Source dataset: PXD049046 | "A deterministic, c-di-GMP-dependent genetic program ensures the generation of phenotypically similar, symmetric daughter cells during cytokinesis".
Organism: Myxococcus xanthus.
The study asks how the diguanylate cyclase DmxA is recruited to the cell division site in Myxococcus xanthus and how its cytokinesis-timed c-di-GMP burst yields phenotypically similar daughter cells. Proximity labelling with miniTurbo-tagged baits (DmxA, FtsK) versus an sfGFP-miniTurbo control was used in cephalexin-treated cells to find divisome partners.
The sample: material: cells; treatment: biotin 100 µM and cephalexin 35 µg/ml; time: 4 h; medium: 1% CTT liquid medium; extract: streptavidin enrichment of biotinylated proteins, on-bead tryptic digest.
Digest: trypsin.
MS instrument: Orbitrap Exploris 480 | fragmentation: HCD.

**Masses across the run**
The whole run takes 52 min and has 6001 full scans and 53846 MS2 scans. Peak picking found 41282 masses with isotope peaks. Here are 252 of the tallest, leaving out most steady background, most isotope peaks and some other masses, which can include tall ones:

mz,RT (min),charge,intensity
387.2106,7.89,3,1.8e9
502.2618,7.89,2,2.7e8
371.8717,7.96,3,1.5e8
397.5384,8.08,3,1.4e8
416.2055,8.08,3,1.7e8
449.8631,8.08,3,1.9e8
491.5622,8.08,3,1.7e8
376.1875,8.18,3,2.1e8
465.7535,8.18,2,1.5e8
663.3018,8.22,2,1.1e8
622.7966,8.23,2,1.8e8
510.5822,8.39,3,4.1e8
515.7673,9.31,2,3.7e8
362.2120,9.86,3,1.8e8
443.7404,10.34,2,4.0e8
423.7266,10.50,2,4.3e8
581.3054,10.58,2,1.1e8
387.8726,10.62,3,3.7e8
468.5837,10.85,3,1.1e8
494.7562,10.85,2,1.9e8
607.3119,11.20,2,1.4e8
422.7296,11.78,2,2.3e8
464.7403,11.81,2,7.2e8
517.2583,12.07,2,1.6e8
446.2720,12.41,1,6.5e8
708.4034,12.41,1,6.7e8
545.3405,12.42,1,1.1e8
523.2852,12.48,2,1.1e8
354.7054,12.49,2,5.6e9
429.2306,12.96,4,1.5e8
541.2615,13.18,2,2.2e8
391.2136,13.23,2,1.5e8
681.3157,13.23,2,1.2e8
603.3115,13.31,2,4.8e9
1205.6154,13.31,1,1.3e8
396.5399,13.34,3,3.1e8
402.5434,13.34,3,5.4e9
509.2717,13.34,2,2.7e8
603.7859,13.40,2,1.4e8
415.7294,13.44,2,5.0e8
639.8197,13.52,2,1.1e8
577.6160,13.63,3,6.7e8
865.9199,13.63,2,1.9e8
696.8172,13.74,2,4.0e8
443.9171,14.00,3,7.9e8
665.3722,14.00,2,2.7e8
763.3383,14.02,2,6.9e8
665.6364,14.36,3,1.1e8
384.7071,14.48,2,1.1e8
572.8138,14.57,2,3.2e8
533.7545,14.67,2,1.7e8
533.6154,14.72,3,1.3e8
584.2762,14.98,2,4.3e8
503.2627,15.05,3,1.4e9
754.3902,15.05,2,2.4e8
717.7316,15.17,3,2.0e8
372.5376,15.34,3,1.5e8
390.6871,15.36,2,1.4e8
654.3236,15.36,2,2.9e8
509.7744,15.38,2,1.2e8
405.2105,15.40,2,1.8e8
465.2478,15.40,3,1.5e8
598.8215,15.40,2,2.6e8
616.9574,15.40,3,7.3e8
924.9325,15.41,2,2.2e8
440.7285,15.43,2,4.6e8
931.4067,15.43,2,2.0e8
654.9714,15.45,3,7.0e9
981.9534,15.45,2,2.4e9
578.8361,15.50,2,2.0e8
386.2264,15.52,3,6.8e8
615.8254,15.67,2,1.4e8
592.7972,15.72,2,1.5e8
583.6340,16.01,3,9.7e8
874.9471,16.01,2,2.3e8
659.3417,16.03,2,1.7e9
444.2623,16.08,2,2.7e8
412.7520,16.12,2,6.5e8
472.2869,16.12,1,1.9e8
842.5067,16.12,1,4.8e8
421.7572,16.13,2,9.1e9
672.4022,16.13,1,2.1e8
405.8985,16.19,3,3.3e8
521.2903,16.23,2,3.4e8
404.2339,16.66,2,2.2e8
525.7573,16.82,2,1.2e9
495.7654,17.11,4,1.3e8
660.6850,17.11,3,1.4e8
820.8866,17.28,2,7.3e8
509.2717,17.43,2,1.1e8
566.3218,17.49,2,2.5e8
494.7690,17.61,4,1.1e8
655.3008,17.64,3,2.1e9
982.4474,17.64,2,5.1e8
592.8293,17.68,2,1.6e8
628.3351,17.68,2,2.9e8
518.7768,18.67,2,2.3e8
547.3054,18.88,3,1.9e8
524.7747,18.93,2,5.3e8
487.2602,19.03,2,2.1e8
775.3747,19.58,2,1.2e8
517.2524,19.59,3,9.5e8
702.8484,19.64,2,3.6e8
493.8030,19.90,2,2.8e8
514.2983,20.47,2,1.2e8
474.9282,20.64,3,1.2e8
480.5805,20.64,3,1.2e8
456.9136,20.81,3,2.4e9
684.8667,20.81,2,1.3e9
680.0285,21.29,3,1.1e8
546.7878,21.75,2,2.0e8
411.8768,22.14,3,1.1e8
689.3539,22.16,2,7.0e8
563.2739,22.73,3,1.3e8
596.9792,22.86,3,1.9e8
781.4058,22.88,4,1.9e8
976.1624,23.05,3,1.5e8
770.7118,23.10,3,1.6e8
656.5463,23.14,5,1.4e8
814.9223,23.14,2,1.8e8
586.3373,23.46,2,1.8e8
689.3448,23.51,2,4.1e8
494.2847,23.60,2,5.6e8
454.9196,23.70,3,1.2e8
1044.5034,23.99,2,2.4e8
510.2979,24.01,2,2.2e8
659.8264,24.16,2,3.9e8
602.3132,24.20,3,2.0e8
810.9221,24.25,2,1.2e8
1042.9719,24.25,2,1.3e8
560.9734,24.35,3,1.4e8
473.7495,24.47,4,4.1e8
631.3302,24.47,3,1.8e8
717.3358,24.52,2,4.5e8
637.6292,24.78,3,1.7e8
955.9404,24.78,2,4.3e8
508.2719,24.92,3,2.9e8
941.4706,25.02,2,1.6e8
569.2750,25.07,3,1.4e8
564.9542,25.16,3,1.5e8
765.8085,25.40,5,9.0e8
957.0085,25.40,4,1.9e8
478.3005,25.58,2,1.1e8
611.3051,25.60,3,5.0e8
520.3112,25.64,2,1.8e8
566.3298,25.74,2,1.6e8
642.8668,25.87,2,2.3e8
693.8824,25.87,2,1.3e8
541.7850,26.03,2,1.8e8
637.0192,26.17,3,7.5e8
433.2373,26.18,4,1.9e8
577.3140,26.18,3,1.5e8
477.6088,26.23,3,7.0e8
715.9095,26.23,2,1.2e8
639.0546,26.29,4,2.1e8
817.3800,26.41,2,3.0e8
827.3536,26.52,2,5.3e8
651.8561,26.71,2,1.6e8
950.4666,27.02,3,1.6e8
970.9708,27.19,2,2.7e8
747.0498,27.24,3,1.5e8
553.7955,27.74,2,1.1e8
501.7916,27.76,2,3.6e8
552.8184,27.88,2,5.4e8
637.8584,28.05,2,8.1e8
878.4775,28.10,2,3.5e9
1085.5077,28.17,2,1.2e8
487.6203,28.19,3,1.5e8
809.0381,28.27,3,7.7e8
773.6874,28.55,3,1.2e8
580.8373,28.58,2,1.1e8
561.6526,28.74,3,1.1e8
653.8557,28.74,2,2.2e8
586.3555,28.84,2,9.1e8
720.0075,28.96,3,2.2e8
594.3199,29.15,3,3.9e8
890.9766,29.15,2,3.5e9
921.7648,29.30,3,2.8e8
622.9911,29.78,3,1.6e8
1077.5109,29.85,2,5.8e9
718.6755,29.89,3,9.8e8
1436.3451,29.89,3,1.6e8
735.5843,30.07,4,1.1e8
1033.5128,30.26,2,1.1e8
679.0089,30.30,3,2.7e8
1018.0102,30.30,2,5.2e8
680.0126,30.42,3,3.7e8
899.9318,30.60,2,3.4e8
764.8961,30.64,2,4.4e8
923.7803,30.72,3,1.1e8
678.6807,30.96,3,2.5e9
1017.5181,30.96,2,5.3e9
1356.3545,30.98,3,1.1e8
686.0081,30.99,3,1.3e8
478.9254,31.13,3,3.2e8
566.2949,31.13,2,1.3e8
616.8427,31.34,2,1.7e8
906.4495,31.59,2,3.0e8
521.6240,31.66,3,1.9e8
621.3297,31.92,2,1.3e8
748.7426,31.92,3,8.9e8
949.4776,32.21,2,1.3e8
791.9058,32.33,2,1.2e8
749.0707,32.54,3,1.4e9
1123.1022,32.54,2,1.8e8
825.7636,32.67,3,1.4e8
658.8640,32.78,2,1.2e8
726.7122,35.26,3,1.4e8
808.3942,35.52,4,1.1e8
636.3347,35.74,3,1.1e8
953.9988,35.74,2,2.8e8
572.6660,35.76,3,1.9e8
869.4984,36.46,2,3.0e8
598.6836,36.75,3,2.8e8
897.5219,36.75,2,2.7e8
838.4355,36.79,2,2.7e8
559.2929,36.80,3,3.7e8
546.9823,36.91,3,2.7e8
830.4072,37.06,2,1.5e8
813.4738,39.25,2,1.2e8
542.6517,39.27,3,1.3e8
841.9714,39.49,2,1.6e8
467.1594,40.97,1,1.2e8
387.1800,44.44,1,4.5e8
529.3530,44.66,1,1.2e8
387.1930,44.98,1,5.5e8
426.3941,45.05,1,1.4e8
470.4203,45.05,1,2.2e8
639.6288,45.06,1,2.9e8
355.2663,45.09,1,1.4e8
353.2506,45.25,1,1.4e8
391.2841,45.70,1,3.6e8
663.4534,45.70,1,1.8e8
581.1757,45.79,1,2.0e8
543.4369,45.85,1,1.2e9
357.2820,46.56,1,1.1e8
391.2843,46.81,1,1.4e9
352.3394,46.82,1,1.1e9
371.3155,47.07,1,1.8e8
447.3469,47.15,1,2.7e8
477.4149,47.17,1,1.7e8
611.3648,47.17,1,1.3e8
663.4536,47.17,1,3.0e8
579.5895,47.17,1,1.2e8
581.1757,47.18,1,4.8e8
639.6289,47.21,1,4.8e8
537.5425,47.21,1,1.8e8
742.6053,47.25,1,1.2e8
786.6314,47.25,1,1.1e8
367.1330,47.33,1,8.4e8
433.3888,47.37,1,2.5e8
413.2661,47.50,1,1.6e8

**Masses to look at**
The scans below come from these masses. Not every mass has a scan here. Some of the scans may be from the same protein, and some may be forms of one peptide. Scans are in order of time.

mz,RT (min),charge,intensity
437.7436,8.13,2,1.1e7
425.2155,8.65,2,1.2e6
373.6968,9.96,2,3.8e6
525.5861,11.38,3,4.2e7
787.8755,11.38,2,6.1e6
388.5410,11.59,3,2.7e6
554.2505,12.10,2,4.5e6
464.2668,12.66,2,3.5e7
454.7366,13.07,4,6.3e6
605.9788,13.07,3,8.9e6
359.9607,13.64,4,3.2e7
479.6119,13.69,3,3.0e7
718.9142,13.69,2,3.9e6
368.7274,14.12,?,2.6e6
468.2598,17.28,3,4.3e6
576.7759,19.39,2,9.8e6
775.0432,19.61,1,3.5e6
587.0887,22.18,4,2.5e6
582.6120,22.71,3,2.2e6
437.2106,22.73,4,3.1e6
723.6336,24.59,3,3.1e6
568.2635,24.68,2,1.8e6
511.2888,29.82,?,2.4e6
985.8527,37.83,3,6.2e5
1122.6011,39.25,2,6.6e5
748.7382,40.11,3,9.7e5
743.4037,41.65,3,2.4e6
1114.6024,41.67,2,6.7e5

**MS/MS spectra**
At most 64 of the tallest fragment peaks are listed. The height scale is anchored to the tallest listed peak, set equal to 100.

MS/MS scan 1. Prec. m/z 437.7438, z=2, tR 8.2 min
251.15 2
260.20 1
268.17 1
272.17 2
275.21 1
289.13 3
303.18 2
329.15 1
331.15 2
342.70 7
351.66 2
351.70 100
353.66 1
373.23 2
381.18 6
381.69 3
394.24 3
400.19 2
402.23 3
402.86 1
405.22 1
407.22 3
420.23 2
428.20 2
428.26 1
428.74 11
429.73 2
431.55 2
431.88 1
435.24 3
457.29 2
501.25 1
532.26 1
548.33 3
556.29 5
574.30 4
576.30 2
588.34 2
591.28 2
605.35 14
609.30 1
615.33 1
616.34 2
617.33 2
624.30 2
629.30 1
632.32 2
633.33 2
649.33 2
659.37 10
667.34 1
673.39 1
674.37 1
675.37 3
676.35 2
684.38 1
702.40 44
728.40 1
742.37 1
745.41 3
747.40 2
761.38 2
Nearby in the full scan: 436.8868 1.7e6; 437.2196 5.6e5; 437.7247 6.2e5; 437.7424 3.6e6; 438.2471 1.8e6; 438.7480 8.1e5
Identified fragments:
ion	m/z
y2 +KK	275.21
y3 +C(cam)	435.24
y4 +L	548.33
y5 +G	605.35
y5++	303.18
y6 +P	702.40
y6++	351.70
y7++ +T	402.23
prec-H2O++	428.74
int. PGL	268.17
int. C(cam)K	289.13
int. GLC(cam)	331.15
int. PGLC(cam)	428.20
int. PGLC(cam)K	556.29
Candidate: ATPGLC(cam)KK
Confidence: very strong, 99%
Protein: Putative zinc-finger domain-containing protein (BHS09_32455, A0AAE6G813)

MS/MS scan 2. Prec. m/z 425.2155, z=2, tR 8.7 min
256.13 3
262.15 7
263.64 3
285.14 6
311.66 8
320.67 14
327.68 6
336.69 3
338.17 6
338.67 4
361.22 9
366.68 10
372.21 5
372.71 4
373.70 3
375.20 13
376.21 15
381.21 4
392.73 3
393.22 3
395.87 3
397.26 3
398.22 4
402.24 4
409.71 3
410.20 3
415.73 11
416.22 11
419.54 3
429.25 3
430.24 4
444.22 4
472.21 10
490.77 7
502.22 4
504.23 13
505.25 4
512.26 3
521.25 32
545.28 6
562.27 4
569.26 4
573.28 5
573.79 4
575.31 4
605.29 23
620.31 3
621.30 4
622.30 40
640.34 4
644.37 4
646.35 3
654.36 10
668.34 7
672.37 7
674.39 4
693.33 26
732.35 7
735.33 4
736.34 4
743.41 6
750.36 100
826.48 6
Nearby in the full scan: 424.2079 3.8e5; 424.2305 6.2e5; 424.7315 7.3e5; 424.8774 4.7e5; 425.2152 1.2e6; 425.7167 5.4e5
Identified fragments:
ion	m/z
y2 +SR	262.15
y3 +V	361.22
y4 +C(cam)	521.25
y5 +T	622.30
y5++	311.66
y6 +A	693.33
y7 +G	750.36
y6-H2O++	338.17
y7-H2O	732.35
y7-H2O++	366.68
prec-H2O++	416.22
Candidate: VGATC(cam)VSR
Confidence: very strong, 99%
Protein: Phosphatidylserine decarboxylase proenzyme (psd, Q1D614)

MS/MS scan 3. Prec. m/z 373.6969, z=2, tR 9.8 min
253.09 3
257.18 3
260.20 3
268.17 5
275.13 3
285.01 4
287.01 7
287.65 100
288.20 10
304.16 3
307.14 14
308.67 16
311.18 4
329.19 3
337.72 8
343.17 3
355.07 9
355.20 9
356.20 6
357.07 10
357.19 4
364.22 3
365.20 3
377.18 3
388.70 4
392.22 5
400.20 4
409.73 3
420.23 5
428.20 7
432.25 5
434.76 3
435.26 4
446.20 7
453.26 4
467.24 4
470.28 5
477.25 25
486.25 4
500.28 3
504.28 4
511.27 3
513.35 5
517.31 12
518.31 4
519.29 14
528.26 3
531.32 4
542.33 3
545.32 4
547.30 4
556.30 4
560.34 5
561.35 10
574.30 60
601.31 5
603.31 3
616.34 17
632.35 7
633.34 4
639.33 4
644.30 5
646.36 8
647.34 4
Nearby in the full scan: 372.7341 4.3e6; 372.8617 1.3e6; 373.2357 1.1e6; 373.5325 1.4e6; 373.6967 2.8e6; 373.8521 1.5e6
Against scan 1, the neutral mass is about 128.09 Da lighter. Shifted by that mass, divided by the ion's charge: that scan's y3 to 307.14 (y2 here), y4 to 420.23 (y3 here), y5 to 477.25 (y4 here), y6 to 574.30 (y5 here), y6++ to 287.65 (y5++ here).
Identified fragments:
ion	m/z
y2 +C(cam)K	307.14
y3 +L	420.23
y4 +G	477.25
y5 +P	574.30
y5++	287.65
int. PGL	268.17
int. PGLC(cam)	428.20
Candidate: ATPGLC(cam)K
Confidence: strong, 90%
Protein: Putative zinc-finger domain-containing protein (BHS09_32455, A0AAE6G813)

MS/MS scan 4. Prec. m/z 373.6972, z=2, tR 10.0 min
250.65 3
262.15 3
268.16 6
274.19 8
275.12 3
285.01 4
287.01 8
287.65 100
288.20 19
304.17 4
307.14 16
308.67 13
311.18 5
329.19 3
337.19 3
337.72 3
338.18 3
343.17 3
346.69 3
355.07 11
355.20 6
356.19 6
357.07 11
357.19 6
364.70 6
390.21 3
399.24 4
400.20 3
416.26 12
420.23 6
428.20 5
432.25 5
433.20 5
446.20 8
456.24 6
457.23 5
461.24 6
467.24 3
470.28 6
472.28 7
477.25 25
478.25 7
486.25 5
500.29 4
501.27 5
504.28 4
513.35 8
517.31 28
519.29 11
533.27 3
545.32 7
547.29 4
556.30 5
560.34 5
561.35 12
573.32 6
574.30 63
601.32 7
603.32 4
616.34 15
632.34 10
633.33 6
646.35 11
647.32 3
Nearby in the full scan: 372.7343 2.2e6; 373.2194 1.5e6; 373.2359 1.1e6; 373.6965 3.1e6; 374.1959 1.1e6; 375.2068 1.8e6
The same precursor as scan 3 and at about the same time. The peaks in common include scan 3's y2, y3, y4, y5 and y5++.
Identified fragments:
ion	m/z
y2 +C(cam)K	307.14
y3 +L	420.23
y4 +G	477.25
y5 +P	574.30
y5++	287.65
y6++ +T	338.18
int. PGL	268.16
int. PGLC(cam)	428.20
Candidate: ATPGLC(cam)K
Confidence: very strong, 98%
Protein: Putative zinc-finger domain-containing protein (BHS09_32455, A0AAE6G813)

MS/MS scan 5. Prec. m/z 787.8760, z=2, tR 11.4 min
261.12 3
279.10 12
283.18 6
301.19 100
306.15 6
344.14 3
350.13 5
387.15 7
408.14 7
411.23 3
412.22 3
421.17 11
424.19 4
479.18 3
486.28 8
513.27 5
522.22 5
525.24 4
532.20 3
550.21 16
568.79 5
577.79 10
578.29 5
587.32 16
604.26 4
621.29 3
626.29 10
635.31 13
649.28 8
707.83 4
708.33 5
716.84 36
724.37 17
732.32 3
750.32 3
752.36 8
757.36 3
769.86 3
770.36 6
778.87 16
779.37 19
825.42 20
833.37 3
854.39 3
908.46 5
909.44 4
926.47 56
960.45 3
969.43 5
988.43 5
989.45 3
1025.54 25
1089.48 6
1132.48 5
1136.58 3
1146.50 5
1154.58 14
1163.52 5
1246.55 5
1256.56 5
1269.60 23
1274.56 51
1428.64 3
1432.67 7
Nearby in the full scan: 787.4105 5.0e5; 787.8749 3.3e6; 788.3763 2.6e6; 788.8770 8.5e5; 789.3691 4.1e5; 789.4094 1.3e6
Identified fragments:
ion	m/z
y3 +PGK	301.19
y6 +TGQ	587.32
y7 +H	724.37
y8 +T	825.42
y9 +T	926.47
y10 +V	1025.54
y10++	513.27
y11 +E	1154.58
y11++	577.79
y12 +D	1269.60
y12++	635.31
y13 +Y	1432.67
y13++	716.84
y14++ +A	752.36
b3 +AAY	306.15
b4 +D	421.17
b5 +E	550.21
b6 +V	649.28
b9 +TTH	988.43
b10 +T	1089.48
b11 +G	1146.50
b12 +Q	1274.56
b14 +PG	1428.64
y3-H2O	283.18
y4-H2O	411.23
y4-NH3	412.22
y9-H2O	908.46
y9-NH3	909.44
y11-H2O	1136.58
y11-H2O++	568.79
y13-H2O++	707.83
y13-NH3++	708.33
b5-H2O	532.20
b7-H2O	732.32
b8-H2O	833.37
b12-H2O	1256.56
a5	522.22
prec-H2O++	778.87
prec-NH3++	779.37
int. YD	279.10
int. DEV	344.14
int. AYD	350.13
int. YDE	408.14
int. HTGQ	424.19
int. AYDE	479.18
Candidate: AAYDEVTTHTGQPGK
Confidence: very strong, 99%
Protein: Phosphatidylserine decarboxylase proenzyme (psd, Q1D614)

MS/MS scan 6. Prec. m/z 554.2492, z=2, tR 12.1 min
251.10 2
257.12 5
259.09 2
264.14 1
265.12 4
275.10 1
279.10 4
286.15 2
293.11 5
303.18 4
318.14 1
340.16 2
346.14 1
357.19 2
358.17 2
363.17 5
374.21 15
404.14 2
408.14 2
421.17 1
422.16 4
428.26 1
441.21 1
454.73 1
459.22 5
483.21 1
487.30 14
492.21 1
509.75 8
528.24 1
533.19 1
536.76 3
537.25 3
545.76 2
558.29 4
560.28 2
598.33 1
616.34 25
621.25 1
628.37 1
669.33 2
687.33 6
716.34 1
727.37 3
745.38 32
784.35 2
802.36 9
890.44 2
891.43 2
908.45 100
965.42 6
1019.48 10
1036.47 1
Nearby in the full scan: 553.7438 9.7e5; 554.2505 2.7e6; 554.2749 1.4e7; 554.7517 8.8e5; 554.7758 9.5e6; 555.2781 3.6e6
Compared with scan 5, the neutral mass is about 467.25 Da lighter. Recurring here: scan 5's b4. Moved by the same mass: that scan's y7 to 257.12 (y2 here), y8 to 358.17 (y3 here), y9 to 459.22 (y4 here), y10 to 558.29 (y5 here), y11 to 687.33 (y6 here).
Identified fragments:
ion	m/z
y2 +HT	257.12
y3 +T	358.17
y4 +T	459.22
y5 +V	558.29
y6 +E	687.33
y7 +D	802.36
y8 +Y	965.42
b4	421.17
y3-H2O	340.16
y4-H2O	441.21
y7-H2O	784.35
Candidate: AAYDEVTTHT
Confidence: strong, 90%
Protein: Phosphatidylserine decarboxylase proenzyme (psd, Q1D614)

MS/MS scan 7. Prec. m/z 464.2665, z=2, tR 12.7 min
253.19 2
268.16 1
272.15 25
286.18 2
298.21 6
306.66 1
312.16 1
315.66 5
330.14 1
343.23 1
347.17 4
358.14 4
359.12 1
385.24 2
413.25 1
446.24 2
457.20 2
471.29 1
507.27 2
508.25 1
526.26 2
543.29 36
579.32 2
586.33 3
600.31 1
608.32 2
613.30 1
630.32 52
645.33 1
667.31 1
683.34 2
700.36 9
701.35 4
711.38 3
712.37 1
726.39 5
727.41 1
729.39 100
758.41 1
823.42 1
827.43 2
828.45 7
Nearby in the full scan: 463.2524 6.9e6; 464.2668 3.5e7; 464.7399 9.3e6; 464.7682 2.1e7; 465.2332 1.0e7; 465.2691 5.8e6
Identified fragments:
ion	m/z
y3 +DGR	347.17
y4 +V	446.24
y5 +P	543.29
y5++	272.15
y6 +S	630.32
y6++	315.66
y7 +V	729.39
y8 +V	828.45
b3 +VVV	298.21
b4 +S	385.24
y3-NH3	330.14
y5-NH3	526.26
y6-H2O++	306.66
y7-H2O	711.38
int. VVS-H2O	268.16
int. VVS	286.18
int. PVD	312.16
Candidate: VVVSPVDGR
Confidence: very strong, 99%
Protein: Phosphatidylserine decarboxylase proenzyme (psd, Q1D614)

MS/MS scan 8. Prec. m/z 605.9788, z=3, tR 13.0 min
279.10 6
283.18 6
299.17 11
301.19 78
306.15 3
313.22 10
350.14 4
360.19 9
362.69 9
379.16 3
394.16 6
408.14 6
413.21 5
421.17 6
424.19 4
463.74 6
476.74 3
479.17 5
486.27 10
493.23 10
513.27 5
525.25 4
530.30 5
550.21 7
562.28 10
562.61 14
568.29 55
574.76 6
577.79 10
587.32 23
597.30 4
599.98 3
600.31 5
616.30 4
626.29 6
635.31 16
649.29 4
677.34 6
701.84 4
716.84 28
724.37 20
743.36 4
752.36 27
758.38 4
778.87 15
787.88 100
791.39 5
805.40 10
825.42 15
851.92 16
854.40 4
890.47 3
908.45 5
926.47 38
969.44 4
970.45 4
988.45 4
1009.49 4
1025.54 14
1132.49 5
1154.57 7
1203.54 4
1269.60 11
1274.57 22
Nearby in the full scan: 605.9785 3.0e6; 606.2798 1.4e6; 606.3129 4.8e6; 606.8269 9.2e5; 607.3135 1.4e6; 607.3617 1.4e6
Against scan 5, the neutral mass is about 241.18 Da heavier. The peaks in common include that scan's y10, y10++, y11, y11++, y12, y12++, y13++ and y14++. Moved by the same mass: that scan's b5 to 791.39 (b7 here), b6 to 890.47 (b8 here).
Identified fragments:
ion	m/z
y3 +PGK	301.19
y5 +GQ	486.27
y6 +T	587.32
y7 +H	724.37
y7++	362.69
y8 +T	825.42
y8++	413.21
y9 +T	926.47
y9++	463.74
y10 +V	1025.54
y10++	513.27
y11 +E	1154.57
y11++	577.79
y12 +D	1269.60
y12++	635.31
y13++ +Y	716.84
y14++ +A	752.36
y15++ +A	787.88
y16++ +K	851.92
y16+++	568.29
b3 +IKA	313.22
b7	791.39
b8 +V	890.47
b14++	758.38
y3-H2O	283.18
y9-H2O	908.45
y15-H2O++	778.87
b5-NH3	530.30
prec-H2O+++	599.98
int. YD	279.10
int. AYD	350.14
int. YDE	408.14
int. AAYD	421.17
int. HTGQ	424.19
prec-H2O+++ isotope	600.31
Candidate: IKAAYDEVTTHTGQPGK
Confidence: very strong, 99%
Protein: Phosphatidylserine decarboxylase proenzyme (psd, Q1D614)

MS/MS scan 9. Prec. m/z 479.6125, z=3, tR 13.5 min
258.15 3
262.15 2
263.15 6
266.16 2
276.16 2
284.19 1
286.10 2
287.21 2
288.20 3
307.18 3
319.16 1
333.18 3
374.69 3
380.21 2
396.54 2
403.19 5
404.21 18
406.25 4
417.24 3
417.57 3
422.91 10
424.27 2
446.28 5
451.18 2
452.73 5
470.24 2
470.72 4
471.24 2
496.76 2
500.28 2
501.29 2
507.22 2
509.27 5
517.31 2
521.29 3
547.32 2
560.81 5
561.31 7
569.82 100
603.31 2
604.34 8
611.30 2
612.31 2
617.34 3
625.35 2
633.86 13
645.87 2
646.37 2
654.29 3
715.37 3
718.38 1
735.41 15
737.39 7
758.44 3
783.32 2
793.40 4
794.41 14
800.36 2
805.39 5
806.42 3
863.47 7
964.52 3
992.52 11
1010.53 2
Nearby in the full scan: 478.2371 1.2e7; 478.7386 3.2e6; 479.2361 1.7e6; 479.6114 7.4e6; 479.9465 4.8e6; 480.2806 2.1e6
Identified fragments:
ion	m/z
y2 +EK	276.16
y3 +G	333.18
y4 +A	404.21
y10++	521.29
y11++ +P	569.82
y11+++	380.21
y12++ +K	633.86
y12+++	422.91
b10++	517.31
b13++ +AGE	645.87
y2-H2O	258.15
y11-H2O++	560.81
y11-NH3++	561.31
y12-NH3++	625.35
int. PGLR	424.27
b13++ isotope	646.37
Candidate: GLKPGLRPVDAGEK
Confidence: very strong, 99%
Protein: Phosphatidylserine decarboxylase proenzyme (psd, Q1D614)

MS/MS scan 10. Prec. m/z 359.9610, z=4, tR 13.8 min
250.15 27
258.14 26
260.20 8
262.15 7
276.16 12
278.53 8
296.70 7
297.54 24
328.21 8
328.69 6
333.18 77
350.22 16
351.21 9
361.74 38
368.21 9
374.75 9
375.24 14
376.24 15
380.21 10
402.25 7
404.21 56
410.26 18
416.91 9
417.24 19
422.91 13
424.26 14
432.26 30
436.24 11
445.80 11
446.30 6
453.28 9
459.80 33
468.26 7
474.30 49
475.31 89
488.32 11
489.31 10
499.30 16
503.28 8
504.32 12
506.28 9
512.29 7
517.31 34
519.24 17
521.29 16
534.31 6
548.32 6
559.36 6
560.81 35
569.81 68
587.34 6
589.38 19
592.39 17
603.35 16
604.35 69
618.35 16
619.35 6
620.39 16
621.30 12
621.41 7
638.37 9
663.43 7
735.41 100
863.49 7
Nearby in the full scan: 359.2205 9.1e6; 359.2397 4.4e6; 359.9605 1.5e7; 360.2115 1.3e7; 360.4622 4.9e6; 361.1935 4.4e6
Same neutral mass as scan 9, in a different charge state and at about the same time. The peaks in common include that scan's b10++, y2, y3, y4, y10++, y11++, y11+++ and y12+++.
Identified fragments:
ion	m/z
y2 +EK	276.16
y3 +G	333.18
y4 +A	404.21
y5 +D	519.24
y8++ +RPV	436.24
y10++ +GL	521.29
y11++ +P	569.81
y11+++	380.21
y12+++ +K	422.91
b5	453.28
b7++ +LR	361.74
b8++ +P	410.26
b9++ +V	459.80
b10++ +D	517.31
y2-H2O	258.14
y10-H2O++	512.29
y11-H2O++	560.81
int. PGLR	424.26
int. RPVD	468.26
int. PGLRPV	620.39
Candidate: GLKPGLRPVDAGEK
Confidence: very strong, 99%
Protein: Phosphatidylserine decarboxylase proenzyme (psd, Q1D614)

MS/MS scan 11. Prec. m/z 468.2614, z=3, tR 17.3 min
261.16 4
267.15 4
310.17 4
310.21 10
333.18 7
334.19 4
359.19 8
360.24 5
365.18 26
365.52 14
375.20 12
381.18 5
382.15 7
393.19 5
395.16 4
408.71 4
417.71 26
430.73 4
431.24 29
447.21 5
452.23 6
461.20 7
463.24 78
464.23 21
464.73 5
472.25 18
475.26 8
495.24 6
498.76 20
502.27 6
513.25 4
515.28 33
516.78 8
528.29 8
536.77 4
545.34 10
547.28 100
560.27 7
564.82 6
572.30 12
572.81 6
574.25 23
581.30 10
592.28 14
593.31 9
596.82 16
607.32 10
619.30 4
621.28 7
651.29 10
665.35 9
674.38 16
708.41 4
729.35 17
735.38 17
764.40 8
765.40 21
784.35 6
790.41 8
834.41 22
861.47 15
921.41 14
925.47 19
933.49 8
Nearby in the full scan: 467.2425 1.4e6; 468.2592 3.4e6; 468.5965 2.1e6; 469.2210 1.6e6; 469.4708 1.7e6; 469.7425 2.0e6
Identified fragments:
ion	m/z
y3 +AM(ox)R	393.19
y5 +QA	592.28
y6 +H	729.35
y6++	365.18
y8 +PV	925.47
y8++	463.24
y9++ +A	498.76
y10++ +P	547.28
y11++ +V	596.82
b3 +LPV	310.21
y5-CH4SO	528.29
y6-CH4SO	665.35
y6-CH4SO++	333.18
y8-CH4SO	861.47
y8-CH4SO++	431.24
y10-CH4SO++	515.28
y11-CH4SO++	564.82
int. PVH	334.19
Candidate: LPVPAPVHQAAM(ox)R
Confidence: strong, 90%
Protein: Phosphatidylserine decarboxylase proenzyme (psd, Q1D614)

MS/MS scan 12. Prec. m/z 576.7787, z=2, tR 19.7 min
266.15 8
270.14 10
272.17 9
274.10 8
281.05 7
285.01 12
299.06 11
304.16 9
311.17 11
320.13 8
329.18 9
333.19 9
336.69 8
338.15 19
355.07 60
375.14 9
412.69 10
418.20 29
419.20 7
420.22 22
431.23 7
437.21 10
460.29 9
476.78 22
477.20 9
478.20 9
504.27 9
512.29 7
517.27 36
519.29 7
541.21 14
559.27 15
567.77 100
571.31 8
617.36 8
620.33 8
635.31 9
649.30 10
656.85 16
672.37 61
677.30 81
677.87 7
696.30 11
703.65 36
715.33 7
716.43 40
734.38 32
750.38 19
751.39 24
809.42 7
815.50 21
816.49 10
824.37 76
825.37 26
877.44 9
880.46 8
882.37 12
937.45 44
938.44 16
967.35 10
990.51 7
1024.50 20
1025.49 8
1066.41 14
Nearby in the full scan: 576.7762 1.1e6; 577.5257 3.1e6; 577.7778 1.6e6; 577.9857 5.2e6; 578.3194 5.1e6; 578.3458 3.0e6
Identified fragments:
ion	m/z
y2 +ER	304.16
y3 +N	418.20
y4 +V	517.27
y5 +C(cam)	677.30
y6 +F	824.37
y6++	412.69
y7 +L	937.45
b3 +QSL	329.18
b3-H2O	311.17
prec-H2O++	567.77
Candidate: QSLFC(cam)VNER
Confidence: very strong, 99%
Protein: Phosphatidylserine decarboxylase proenzyme (psd, Q1D614)

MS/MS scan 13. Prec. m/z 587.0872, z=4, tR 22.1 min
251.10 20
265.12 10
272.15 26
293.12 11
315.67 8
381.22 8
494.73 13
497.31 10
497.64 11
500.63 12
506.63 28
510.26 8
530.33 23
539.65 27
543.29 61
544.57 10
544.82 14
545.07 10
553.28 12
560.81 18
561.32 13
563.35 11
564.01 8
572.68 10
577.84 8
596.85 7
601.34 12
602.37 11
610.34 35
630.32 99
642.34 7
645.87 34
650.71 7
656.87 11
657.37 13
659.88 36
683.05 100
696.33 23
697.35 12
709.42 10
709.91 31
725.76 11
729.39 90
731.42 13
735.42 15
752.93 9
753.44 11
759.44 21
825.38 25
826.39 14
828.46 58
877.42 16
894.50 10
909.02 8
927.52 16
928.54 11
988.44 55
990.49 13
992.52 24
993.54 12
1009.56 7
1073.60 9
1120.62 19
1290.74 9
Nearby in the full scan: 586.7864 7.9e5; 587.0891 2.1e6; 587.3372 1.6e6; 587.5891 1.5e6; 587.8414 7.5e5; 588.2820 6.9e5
Relative to scan 9, the neutral mass is about 908.50 Da heavier. The peaks in common include that scan's b13++. Shifted by that mass, divided by the ion's charge: scan 9's y11+++ to 683.05 (y20+++ here), y12+++ to 725.76 (y21+++ here).
Identified fragments:
ion	m/z
y5	543.29
y5++	272.15
y6 +S	630.32
y6++	315.67
y7 +V	729.39
y8 +V	828.46
y9 +V	927.52
y13++	656.87
y19+++	650.71
y20+++ +P	683.05
y21+++ +K	725.76
y21++++	544.57
b13	1290.74
b13++	645.87
b14++ +K	709.91
b15++ +V	759.44
b15+++	506.63
b16+++ +V	539.65
b17+++ +V	572.68
y21++++ isotope	544.82
y21++++ 2nd isotope	545.07
y13++ isotope	657.37
Candidate: GLKPGLRPVDAGEKVVVSPVDGR
Confidence: strong, 90%
Protein: Phosphatidylserine decarboxylase proenzyme (psd, Q1D614)

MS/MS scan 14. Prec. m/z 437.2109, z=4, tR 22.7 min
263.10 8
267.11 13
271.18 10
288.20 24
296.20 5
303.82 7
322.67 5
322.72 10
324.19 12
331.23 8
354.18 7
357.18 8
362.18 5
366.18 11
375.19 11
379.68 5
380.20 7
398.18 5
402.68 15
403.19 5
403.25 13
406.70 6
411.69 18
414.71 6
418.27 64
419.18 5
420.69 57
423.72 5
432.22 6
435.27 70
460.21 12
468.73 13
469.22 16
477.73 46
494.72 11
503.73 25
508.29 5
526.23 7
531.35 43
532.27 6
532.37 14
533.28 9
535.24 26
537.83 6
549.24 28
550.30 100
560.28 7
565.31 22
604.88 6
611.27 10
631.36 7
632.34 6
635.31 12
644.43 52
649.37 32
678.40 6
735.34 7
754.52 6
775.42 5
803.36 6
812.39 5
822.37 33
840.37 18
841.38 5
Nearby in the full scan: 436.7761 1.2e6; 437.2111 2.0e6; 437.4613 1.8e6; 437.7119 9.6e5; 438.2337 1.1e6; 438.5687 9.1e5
Identified fragments:
ion	m/z
y2 +LR	288.20
y3 +F	435.27
y4 +D	550.30
y5 +V	649.37
b2 +EH	267.11
b3 +L	380.20
b7	840.37
b7++	420.69
b8++ +P	469.22
b9++ +C(cam)	549.24
y2-NH3	271.18
y5-H2O	631.36
y5-NH3	632.34
b3-H2O	362.18
b6-H2O	735.34
b7-H2O	822.37
b7-H2O++	411.69
b8-H2O++	460.21
int. DF	263.10
Candidate: EHLRGC(cam)SPC(cam)VDFLR
Confidence: very strong, 99%
Protein: Putative zinc-finger domain-containing protein (BHS09_32455, A0AAE6G813)

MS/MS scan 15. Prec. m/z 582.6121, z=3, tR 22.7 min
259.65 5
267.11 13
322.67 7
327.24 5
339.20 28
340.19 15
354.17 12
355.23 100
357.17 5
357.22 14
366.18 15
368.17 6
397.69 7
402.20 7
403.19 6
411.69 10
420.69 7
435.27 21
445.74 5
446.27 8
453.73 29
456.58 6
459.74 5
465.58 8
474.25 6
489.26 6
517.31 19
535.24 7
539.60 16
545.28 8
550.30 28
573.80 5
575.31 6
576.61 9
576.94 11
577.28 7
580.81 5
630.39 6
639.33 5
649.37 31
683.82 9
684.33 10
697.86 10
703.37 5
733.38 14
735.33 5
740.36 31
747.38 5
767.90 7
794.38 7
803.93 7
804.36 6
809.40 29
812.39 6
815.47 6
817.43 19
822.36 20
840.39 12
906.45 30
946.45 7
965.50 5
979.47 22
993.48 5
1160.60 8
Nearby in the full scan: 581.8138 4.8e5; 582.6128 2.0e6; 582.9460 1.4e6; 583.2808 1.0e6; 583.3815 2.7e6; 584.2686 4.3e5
The same neutral mass as scan 14, at another charge and at about the same time. Shared peaks include that scan's b2, b7, b7++, y3, y4 and y5.
Identified fragments:
ion	m/z
y3 +FLR	435.27
y4 +D	550.30
y5 +V	649.37
y6 +C(cam)	809.40
y7 +P	906.45
y7++	453.73
y8 +S	993.48
y11++ +RGC(cam)	683.82
y12++ +L	740.36
y13+++ +H	539.60
b2 +EH	267.11
b7	840.39
b7++	420.69
b4-H2O++	259.65
b5-H2O	575.31
b6-H2O	735.33
b6-H2O++	368.17
b7-H2O	822.36
b7-H2O++	411.69
a7	812.39
prec-H2O+++	576.61
prec-NH3+++	576.94
y11++ isotope	684.33
Candidate: EHLRGC(cam)SPC(cam)VDFLR
Confidence: very strong, 99%
Protein: Putative zinc-finger domain-containing protein (BHS09_32455, A0AAE6G813)

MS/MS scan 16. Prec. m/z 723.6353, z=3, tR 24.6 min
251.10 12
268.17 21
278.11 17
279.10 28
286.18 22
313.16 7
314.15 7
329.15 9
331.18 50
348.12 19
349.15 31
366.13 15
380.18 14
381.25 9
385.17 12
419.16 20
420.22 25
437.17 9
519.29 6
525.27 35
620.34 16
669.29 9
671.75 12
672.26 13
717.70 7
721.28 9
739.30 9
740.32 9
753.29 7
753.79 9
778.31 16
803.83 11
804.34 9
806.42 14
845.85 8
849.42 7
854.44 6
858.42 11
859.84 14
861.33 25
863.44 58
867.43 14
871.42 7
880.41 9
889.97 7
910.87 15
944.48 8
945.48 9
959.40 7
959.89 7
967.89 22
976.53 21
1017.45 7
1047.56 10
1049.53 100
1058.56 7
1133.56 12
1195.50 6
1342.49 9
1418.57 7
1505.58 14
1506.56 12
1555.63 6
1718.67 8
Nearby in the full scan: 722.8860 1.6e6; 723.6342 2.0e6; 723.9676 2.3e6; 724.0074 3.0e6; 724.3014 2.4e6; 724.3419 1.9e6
Identified fragments:
ion	m/z
y3 +YPT	380.18
y8	1017.45
y13++	803.83
y14++ +D	861.33
y15++ +V	910.87
y16++ +N	967.89
b3 +AYN	349.15
b13-H2O	1505.58
b13-NH3	1506.56
b13-NH3++	753.79
Candidate: AYNVDMEEAEHSFEHYPT
Confidence: strong, 90%
Protein: Phosphatidylserine decarboxylase proenzyme (psd, Q1D614)

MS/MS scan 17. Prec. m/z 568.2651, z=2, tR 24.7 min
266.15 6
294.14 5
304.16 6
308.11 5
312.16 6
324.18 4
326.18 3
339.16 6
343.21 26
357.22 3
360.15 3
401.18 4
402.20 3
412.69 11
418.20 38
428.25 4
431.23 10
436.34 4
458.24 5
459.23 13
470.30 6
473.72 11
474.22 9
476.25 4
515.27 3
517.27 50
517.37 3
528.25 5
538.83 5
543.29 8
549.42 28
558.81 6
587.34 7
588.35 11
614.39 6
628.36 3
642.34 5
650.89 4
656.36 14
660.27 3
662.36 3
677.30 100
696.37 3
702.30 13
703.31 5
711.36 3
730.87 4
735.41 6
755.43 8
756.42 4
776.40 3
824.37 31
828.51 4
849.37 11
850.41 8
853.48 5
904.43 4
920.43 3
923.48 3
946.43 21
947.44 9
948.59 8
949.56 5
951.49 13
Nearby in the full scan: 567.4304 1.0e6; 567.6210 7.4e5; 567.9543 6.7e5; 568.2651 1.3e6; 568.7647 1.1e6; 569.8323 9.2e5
Compared with scan 12, this peptide measures about 17.03 Da lighter. Shared peaks include scan 12's y2, y3, y4, y5, y6 and y6++. Moved by the same mass: that scan's b3 to 312.16.
Identified fragments:
ion	m/z
y2 +ER	304.16
y3 +N	418.20
y4 +V	517.27
y5 +C(cam)	677.30
y5++	339.16
y6 +F	824.37
y6++	412.69
b3 +(pyro)-QSL	312.16
b4 +F	459.23
y3-NH3	401.18
y5-NH3	660.27
y7-NH3	920.43
b3-H2O	294.14
a4	431.23
int. FC(cam)	308.11
Candidate: (pyro)-QSLFC(cam)VNER
Confidence: very strong, 99%
Protein: Phosphatidylserine decarboxylase proenzyme (psd, Q1D614)
Probable co-eluting peptide: GEKIDIVPFDEDPAR (3+, m/z 567.62): y3 343.21, b4 428.25, y4 458.24, b6 656.36, b7 755.43, y7 849.37, y8 946.43

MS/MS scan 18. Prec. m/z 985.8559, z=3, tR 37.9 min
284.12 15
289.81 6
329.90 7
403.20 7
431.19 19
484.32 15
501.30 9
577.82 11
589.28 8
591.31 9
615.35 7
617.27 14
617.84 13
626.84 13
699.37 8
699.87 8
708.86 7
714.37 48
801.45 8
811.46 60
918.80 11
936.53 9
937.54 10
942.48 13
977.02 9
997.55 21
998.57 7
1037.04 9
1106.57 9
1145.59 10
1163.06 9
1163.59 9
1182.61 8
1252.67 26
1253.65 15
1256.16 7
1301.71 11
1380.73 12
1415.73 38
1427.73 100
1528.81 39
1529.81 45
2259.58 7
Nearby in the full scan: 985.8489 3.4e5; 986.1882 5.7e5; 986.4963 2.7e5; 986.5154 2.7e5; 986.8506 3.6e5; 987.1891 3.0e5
Identified fragments:
ion	m/z
y5	501.30
y6 +N	615.35
y8 +PV	811.46
y9 +W	997.55
y13	1427.73
y13++	714.37
b12++	591.31
b13 +A	1252.67
b13++	626.84
b14 +Y	1415.73
b15 +I	1528.81
b13-H2O++	617.84
b14-H2O++	699.37
int. PGE	284.12
int. PGEF	431.19
b14-H2O++ isotope	699.87
b15 isotope	1529.81
Candidate: IHAPLGGTITGYAYIPGEFWPVNPASVK
Confidence: strong, 90%
Protein: Phosphatidylserine decarboxylase proenzyme (psd, Q1D614)

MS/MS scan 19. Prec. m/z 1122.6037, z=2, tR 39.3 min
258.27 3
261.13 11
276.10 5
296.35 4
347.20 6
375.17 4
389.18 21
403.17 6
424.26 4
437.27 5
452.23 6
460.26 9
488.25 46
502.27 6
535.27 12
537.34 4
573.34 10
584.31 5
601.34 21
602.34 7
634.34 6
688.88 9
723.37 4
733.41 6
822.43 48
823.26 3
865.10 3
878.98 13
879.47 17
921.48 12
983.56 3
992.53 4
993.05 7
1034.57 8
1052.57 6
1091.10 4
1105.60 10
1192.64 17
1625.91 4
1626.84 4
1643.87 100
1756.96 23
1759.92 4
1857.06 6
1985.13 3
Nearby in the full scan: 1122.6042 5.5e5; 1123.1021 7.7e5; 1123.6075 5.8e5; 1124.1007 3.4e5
Identified fragments:
ion	m/z
y3 +ATR	347.20
y5 +GM	535.27
y6 +V	634.34
y7 +V	733.41
y9 +ST	921.48
y10 +L	1034.57
y11 +A	1105.60
y12 +S	1192.64
y14 +PK(bio)	1643.87
y14++	822.43
y15 +L	1756.96
y15++	878.98
y17++ +QV	992.53
b2 +LM(ox)	261.13
b3 +Q	389.18
b4 +V	488.25
b5 +L	601.34
b7 +PK(bio)	1052.57
y9-H2O++	452.23
y14-NH3	1626.84
b4-CH4SO	424.26
b5-CH4SO	537.34
b5-NH3	584.31
a4	460.26
a5	573.34
int. M(ox)Q	276.10
int. M(ox)QV	375.17
Candidate: LM(ox)QVLPK(bio)SALSTVVGMATR
Confidence: strong, 90%
Protein: Phosphatidylserine decarboxylase proenzyme (psd, Q1D614)

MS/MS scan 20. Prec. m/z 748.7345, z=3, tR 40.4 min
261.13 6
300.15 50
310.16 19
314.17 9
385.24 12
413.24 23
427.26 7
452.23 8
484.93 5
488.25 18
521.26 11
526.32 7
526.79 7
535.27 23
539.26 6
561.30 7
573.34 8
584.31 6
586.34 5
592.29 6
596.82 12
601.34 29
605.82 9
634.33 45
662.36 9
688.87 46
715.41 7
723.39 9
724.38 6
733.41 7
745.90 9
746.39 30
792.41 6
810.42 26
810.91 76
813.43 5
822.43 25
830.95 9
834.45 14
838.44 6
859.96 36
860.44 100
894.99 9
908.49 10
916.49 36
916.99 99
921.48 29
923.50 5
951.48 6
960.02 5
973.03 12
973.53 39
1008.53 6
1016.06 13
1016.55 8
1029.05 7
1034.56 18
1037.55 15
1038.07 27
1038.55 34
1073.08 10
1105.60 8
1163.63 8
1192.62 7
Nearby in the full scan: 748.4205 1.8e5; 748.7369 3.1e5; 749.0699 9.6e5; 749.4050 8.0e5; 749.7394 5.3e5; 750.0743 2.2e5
The same neutral mass as scan 19, at another charge. Recurring here: that scan's y5, y6, y7, y9, y10, y11, y12 and y14++.
Identified fragments:
ion	m/z
y5	535.27
y6 +V	634.33
y7 +V	733.41
y8 +T	834.45
y9 +S	921.48
y10 +L	1034.56
y11 +A	1105.60
y12 +S	1192.62
y12++	596.82
y14++ +PK(bio)	822.43
b2 +LM(ox)	261.13
b4 +QV	488.25
b5 +L	601.34
b7++ +PK(bio)	526.79
b9++ +SA	605.82
b10++ +L	662.36
y9-H2O++	452.23
y10-H2O	1016.55
y14-H2O++	813.43
b5-NH3	584.31
b8-H2O++	561.30
a5	573.34
int. PK(bio)S	539.26
Candidate: LM(ox)QVLPK(bio)SALSTVVGMATR
Confidence: strong, 85%
Protein: Phosphatidylserine decarboxylase proenzyme (psd, Q1D614)

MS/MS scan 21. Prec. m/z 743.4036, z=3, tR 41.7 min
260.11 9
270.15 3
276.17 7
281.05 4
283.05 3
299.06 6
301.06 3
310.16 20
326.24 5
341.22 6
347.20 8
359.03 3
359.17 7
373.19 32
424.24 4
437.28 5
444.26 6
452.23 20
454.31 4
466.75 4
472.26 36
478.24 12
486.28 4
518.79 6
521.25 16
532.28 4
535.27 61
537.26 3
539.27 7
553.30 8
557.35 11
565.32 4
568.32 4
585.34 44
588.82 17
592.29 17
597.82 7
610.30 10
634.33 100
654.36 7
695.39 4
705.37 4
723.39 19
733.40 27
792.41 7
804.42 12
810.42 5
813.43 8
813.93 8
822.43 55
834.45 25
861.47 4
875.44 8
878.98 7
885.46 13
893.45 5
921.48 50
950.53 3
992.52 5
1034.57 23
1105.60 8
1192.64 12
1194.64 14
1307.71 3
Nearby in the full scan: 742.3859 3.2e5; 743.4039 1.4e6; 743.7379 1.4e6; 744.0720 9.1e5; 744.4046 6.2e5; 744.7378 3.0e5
Against scan 20, this peptide measures about 15.99 Da lighter. Recurring here: scan 20's y6, y7, y8, y9, y10, y11, y12 and y14++. Moved by the same mass, divided by the ion's charge: scan 20's b4 to 472.26, b5 to 585.34, b7++ to 518.79, b9++ to 597.82, b10++ to 654.36.
Identified fragments:
ion	m/z
y2 +TR	276.17
y3 +A	347.20
y4 +M	478.24
y5 +G	535.27
y6 +V	634.33
y7 +V	733.40
y8 +T	834.45
y9 +S	921.48
y10 +L	1034.57
y11 +A	1105.60
y12 +S	1192.64
y14++ +PK(bio)	822.43
y15++ +L	878.98
b3 +LMQ	373.19
b4 +V	472.26
b5 +L	585.34
b7++ +PK(bio)	518.79
b9 +SA	1194.64
b9++	597.82
b10++ +L	654.36
y14-H2O++	813.43
b5-NH3	568.32
b9-H2O++	588.82
a4	444.26
a5	557.35
int. MQ	260.11
int. QVL	341.22
int. MQV	359.17
int. PK(bio)-CO	424.24
int. PK(bio)	452.23
int. PK(bio)S-H2O	521.25
int. PK(bio)S	539.27
int. LPK(bio)	565.32
int. PK(bio)SA	610.30
int. PK(bio)SAL	723.39
int. PK(bio)SALS	810.42
y14-H2O++ isotope	813.93
Candidate: LMQVLPK(bio)SALSTVVGMATR
Confidence: strong, 90%
Protein: Phosphatidylserine decarboxylase proenzyme (psd, Q1D614)

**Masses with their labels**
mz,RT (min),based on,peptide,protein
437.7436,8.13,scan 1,ATPGLC(cam)KK,Putative zinc-finger domain-containing protein (A0AAE6G813)
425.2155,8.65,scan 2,VGATC(cam)VSR,psd
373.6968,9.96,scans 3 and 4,ATPGLC(cam)K,Putative zinc-finger domain-containing protein (A0AAE6G813)
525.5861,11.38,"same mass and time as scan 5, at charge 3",AAYDEVTTHTGQPGK,psd
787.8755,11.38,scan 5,AAYDEVTTHTGQPGK,psd
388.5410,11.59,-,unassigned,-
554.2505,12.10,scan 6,AAYDEVTTHT,psd
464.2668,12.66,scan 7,VVVSPVDGR,psd
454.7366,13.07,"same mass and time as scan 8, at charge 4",IKAAYDEVTTHTGQPGK,psd
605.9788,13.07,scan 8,IKAAYDEVTTHTGQPGK,psd
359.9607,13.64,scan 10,GLKPGLRPVDAGEK,psd
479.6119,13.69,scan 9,GLKPGLRPVDAGEK,psd
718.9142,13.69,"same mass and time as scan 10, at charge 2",GLKPGLRPVDAGEK,psd
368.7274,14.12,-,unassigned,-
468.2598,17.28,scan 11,LPVPAPVHQAAM(ox)R,psd
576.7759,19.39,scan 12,QSLFC(cam)VNER,psd
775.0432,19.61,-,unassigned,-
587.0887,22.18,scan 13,GLKPGLRPVDAGEKVVVSPVDGR,psd
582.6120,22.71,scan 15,EHLRGC(cam)SPC(cam)VDFLR,Putative zinc-finger domain-containing protein (A0AAE6G813)
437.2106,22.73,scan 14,EHLRGC(cam)SPC(cam)VDFLR,Putative zinc-finger domain-containing protein (A0AAE6G813)
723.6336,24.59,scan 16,AYNVDMEEAEHSFEHYPT,psd
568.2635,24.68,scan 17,(pyro)-QSLFC(cam)VNER,psd
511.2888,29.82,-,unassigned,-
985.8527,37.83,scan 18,IHAPLGGTITGYAYIPGEFWPVNPASVK,psd
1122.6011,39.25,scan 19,LM(ox)QVLPK(bio)SALSTVVGMATR,psd
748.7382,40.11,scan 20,LM(ox)QVLPK(bio)SALSTVVGMATR,psd
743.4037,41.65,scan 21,LMQVLPK(bio)SALSTVVGMATR,psd
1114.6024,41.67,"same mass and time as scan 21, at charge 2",LMQVLPK(bio)SALSTVVGMATR,psd

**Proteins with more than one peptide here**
- Scans 1, 3, 4, 14 and 15: 3 peptides of Putative zinc-finger domain-containing protein (BHS09_32455, A0AAE6G813). These scans cover residues 29-42 and 46-53 of its 79 residues.
- Scans 2, 5, 6, 7, 8, 9, 10, 11, 12, 13, 16, 17, 18, 19, 20 and 21: 12 peptides of Phosphatidylserine decarboxylase proenzyme (psd, Q1D614). These scans cover residues 9-40, 45-62, 70-92, 145-172, 175-183 and 200-224 of its 280 residues.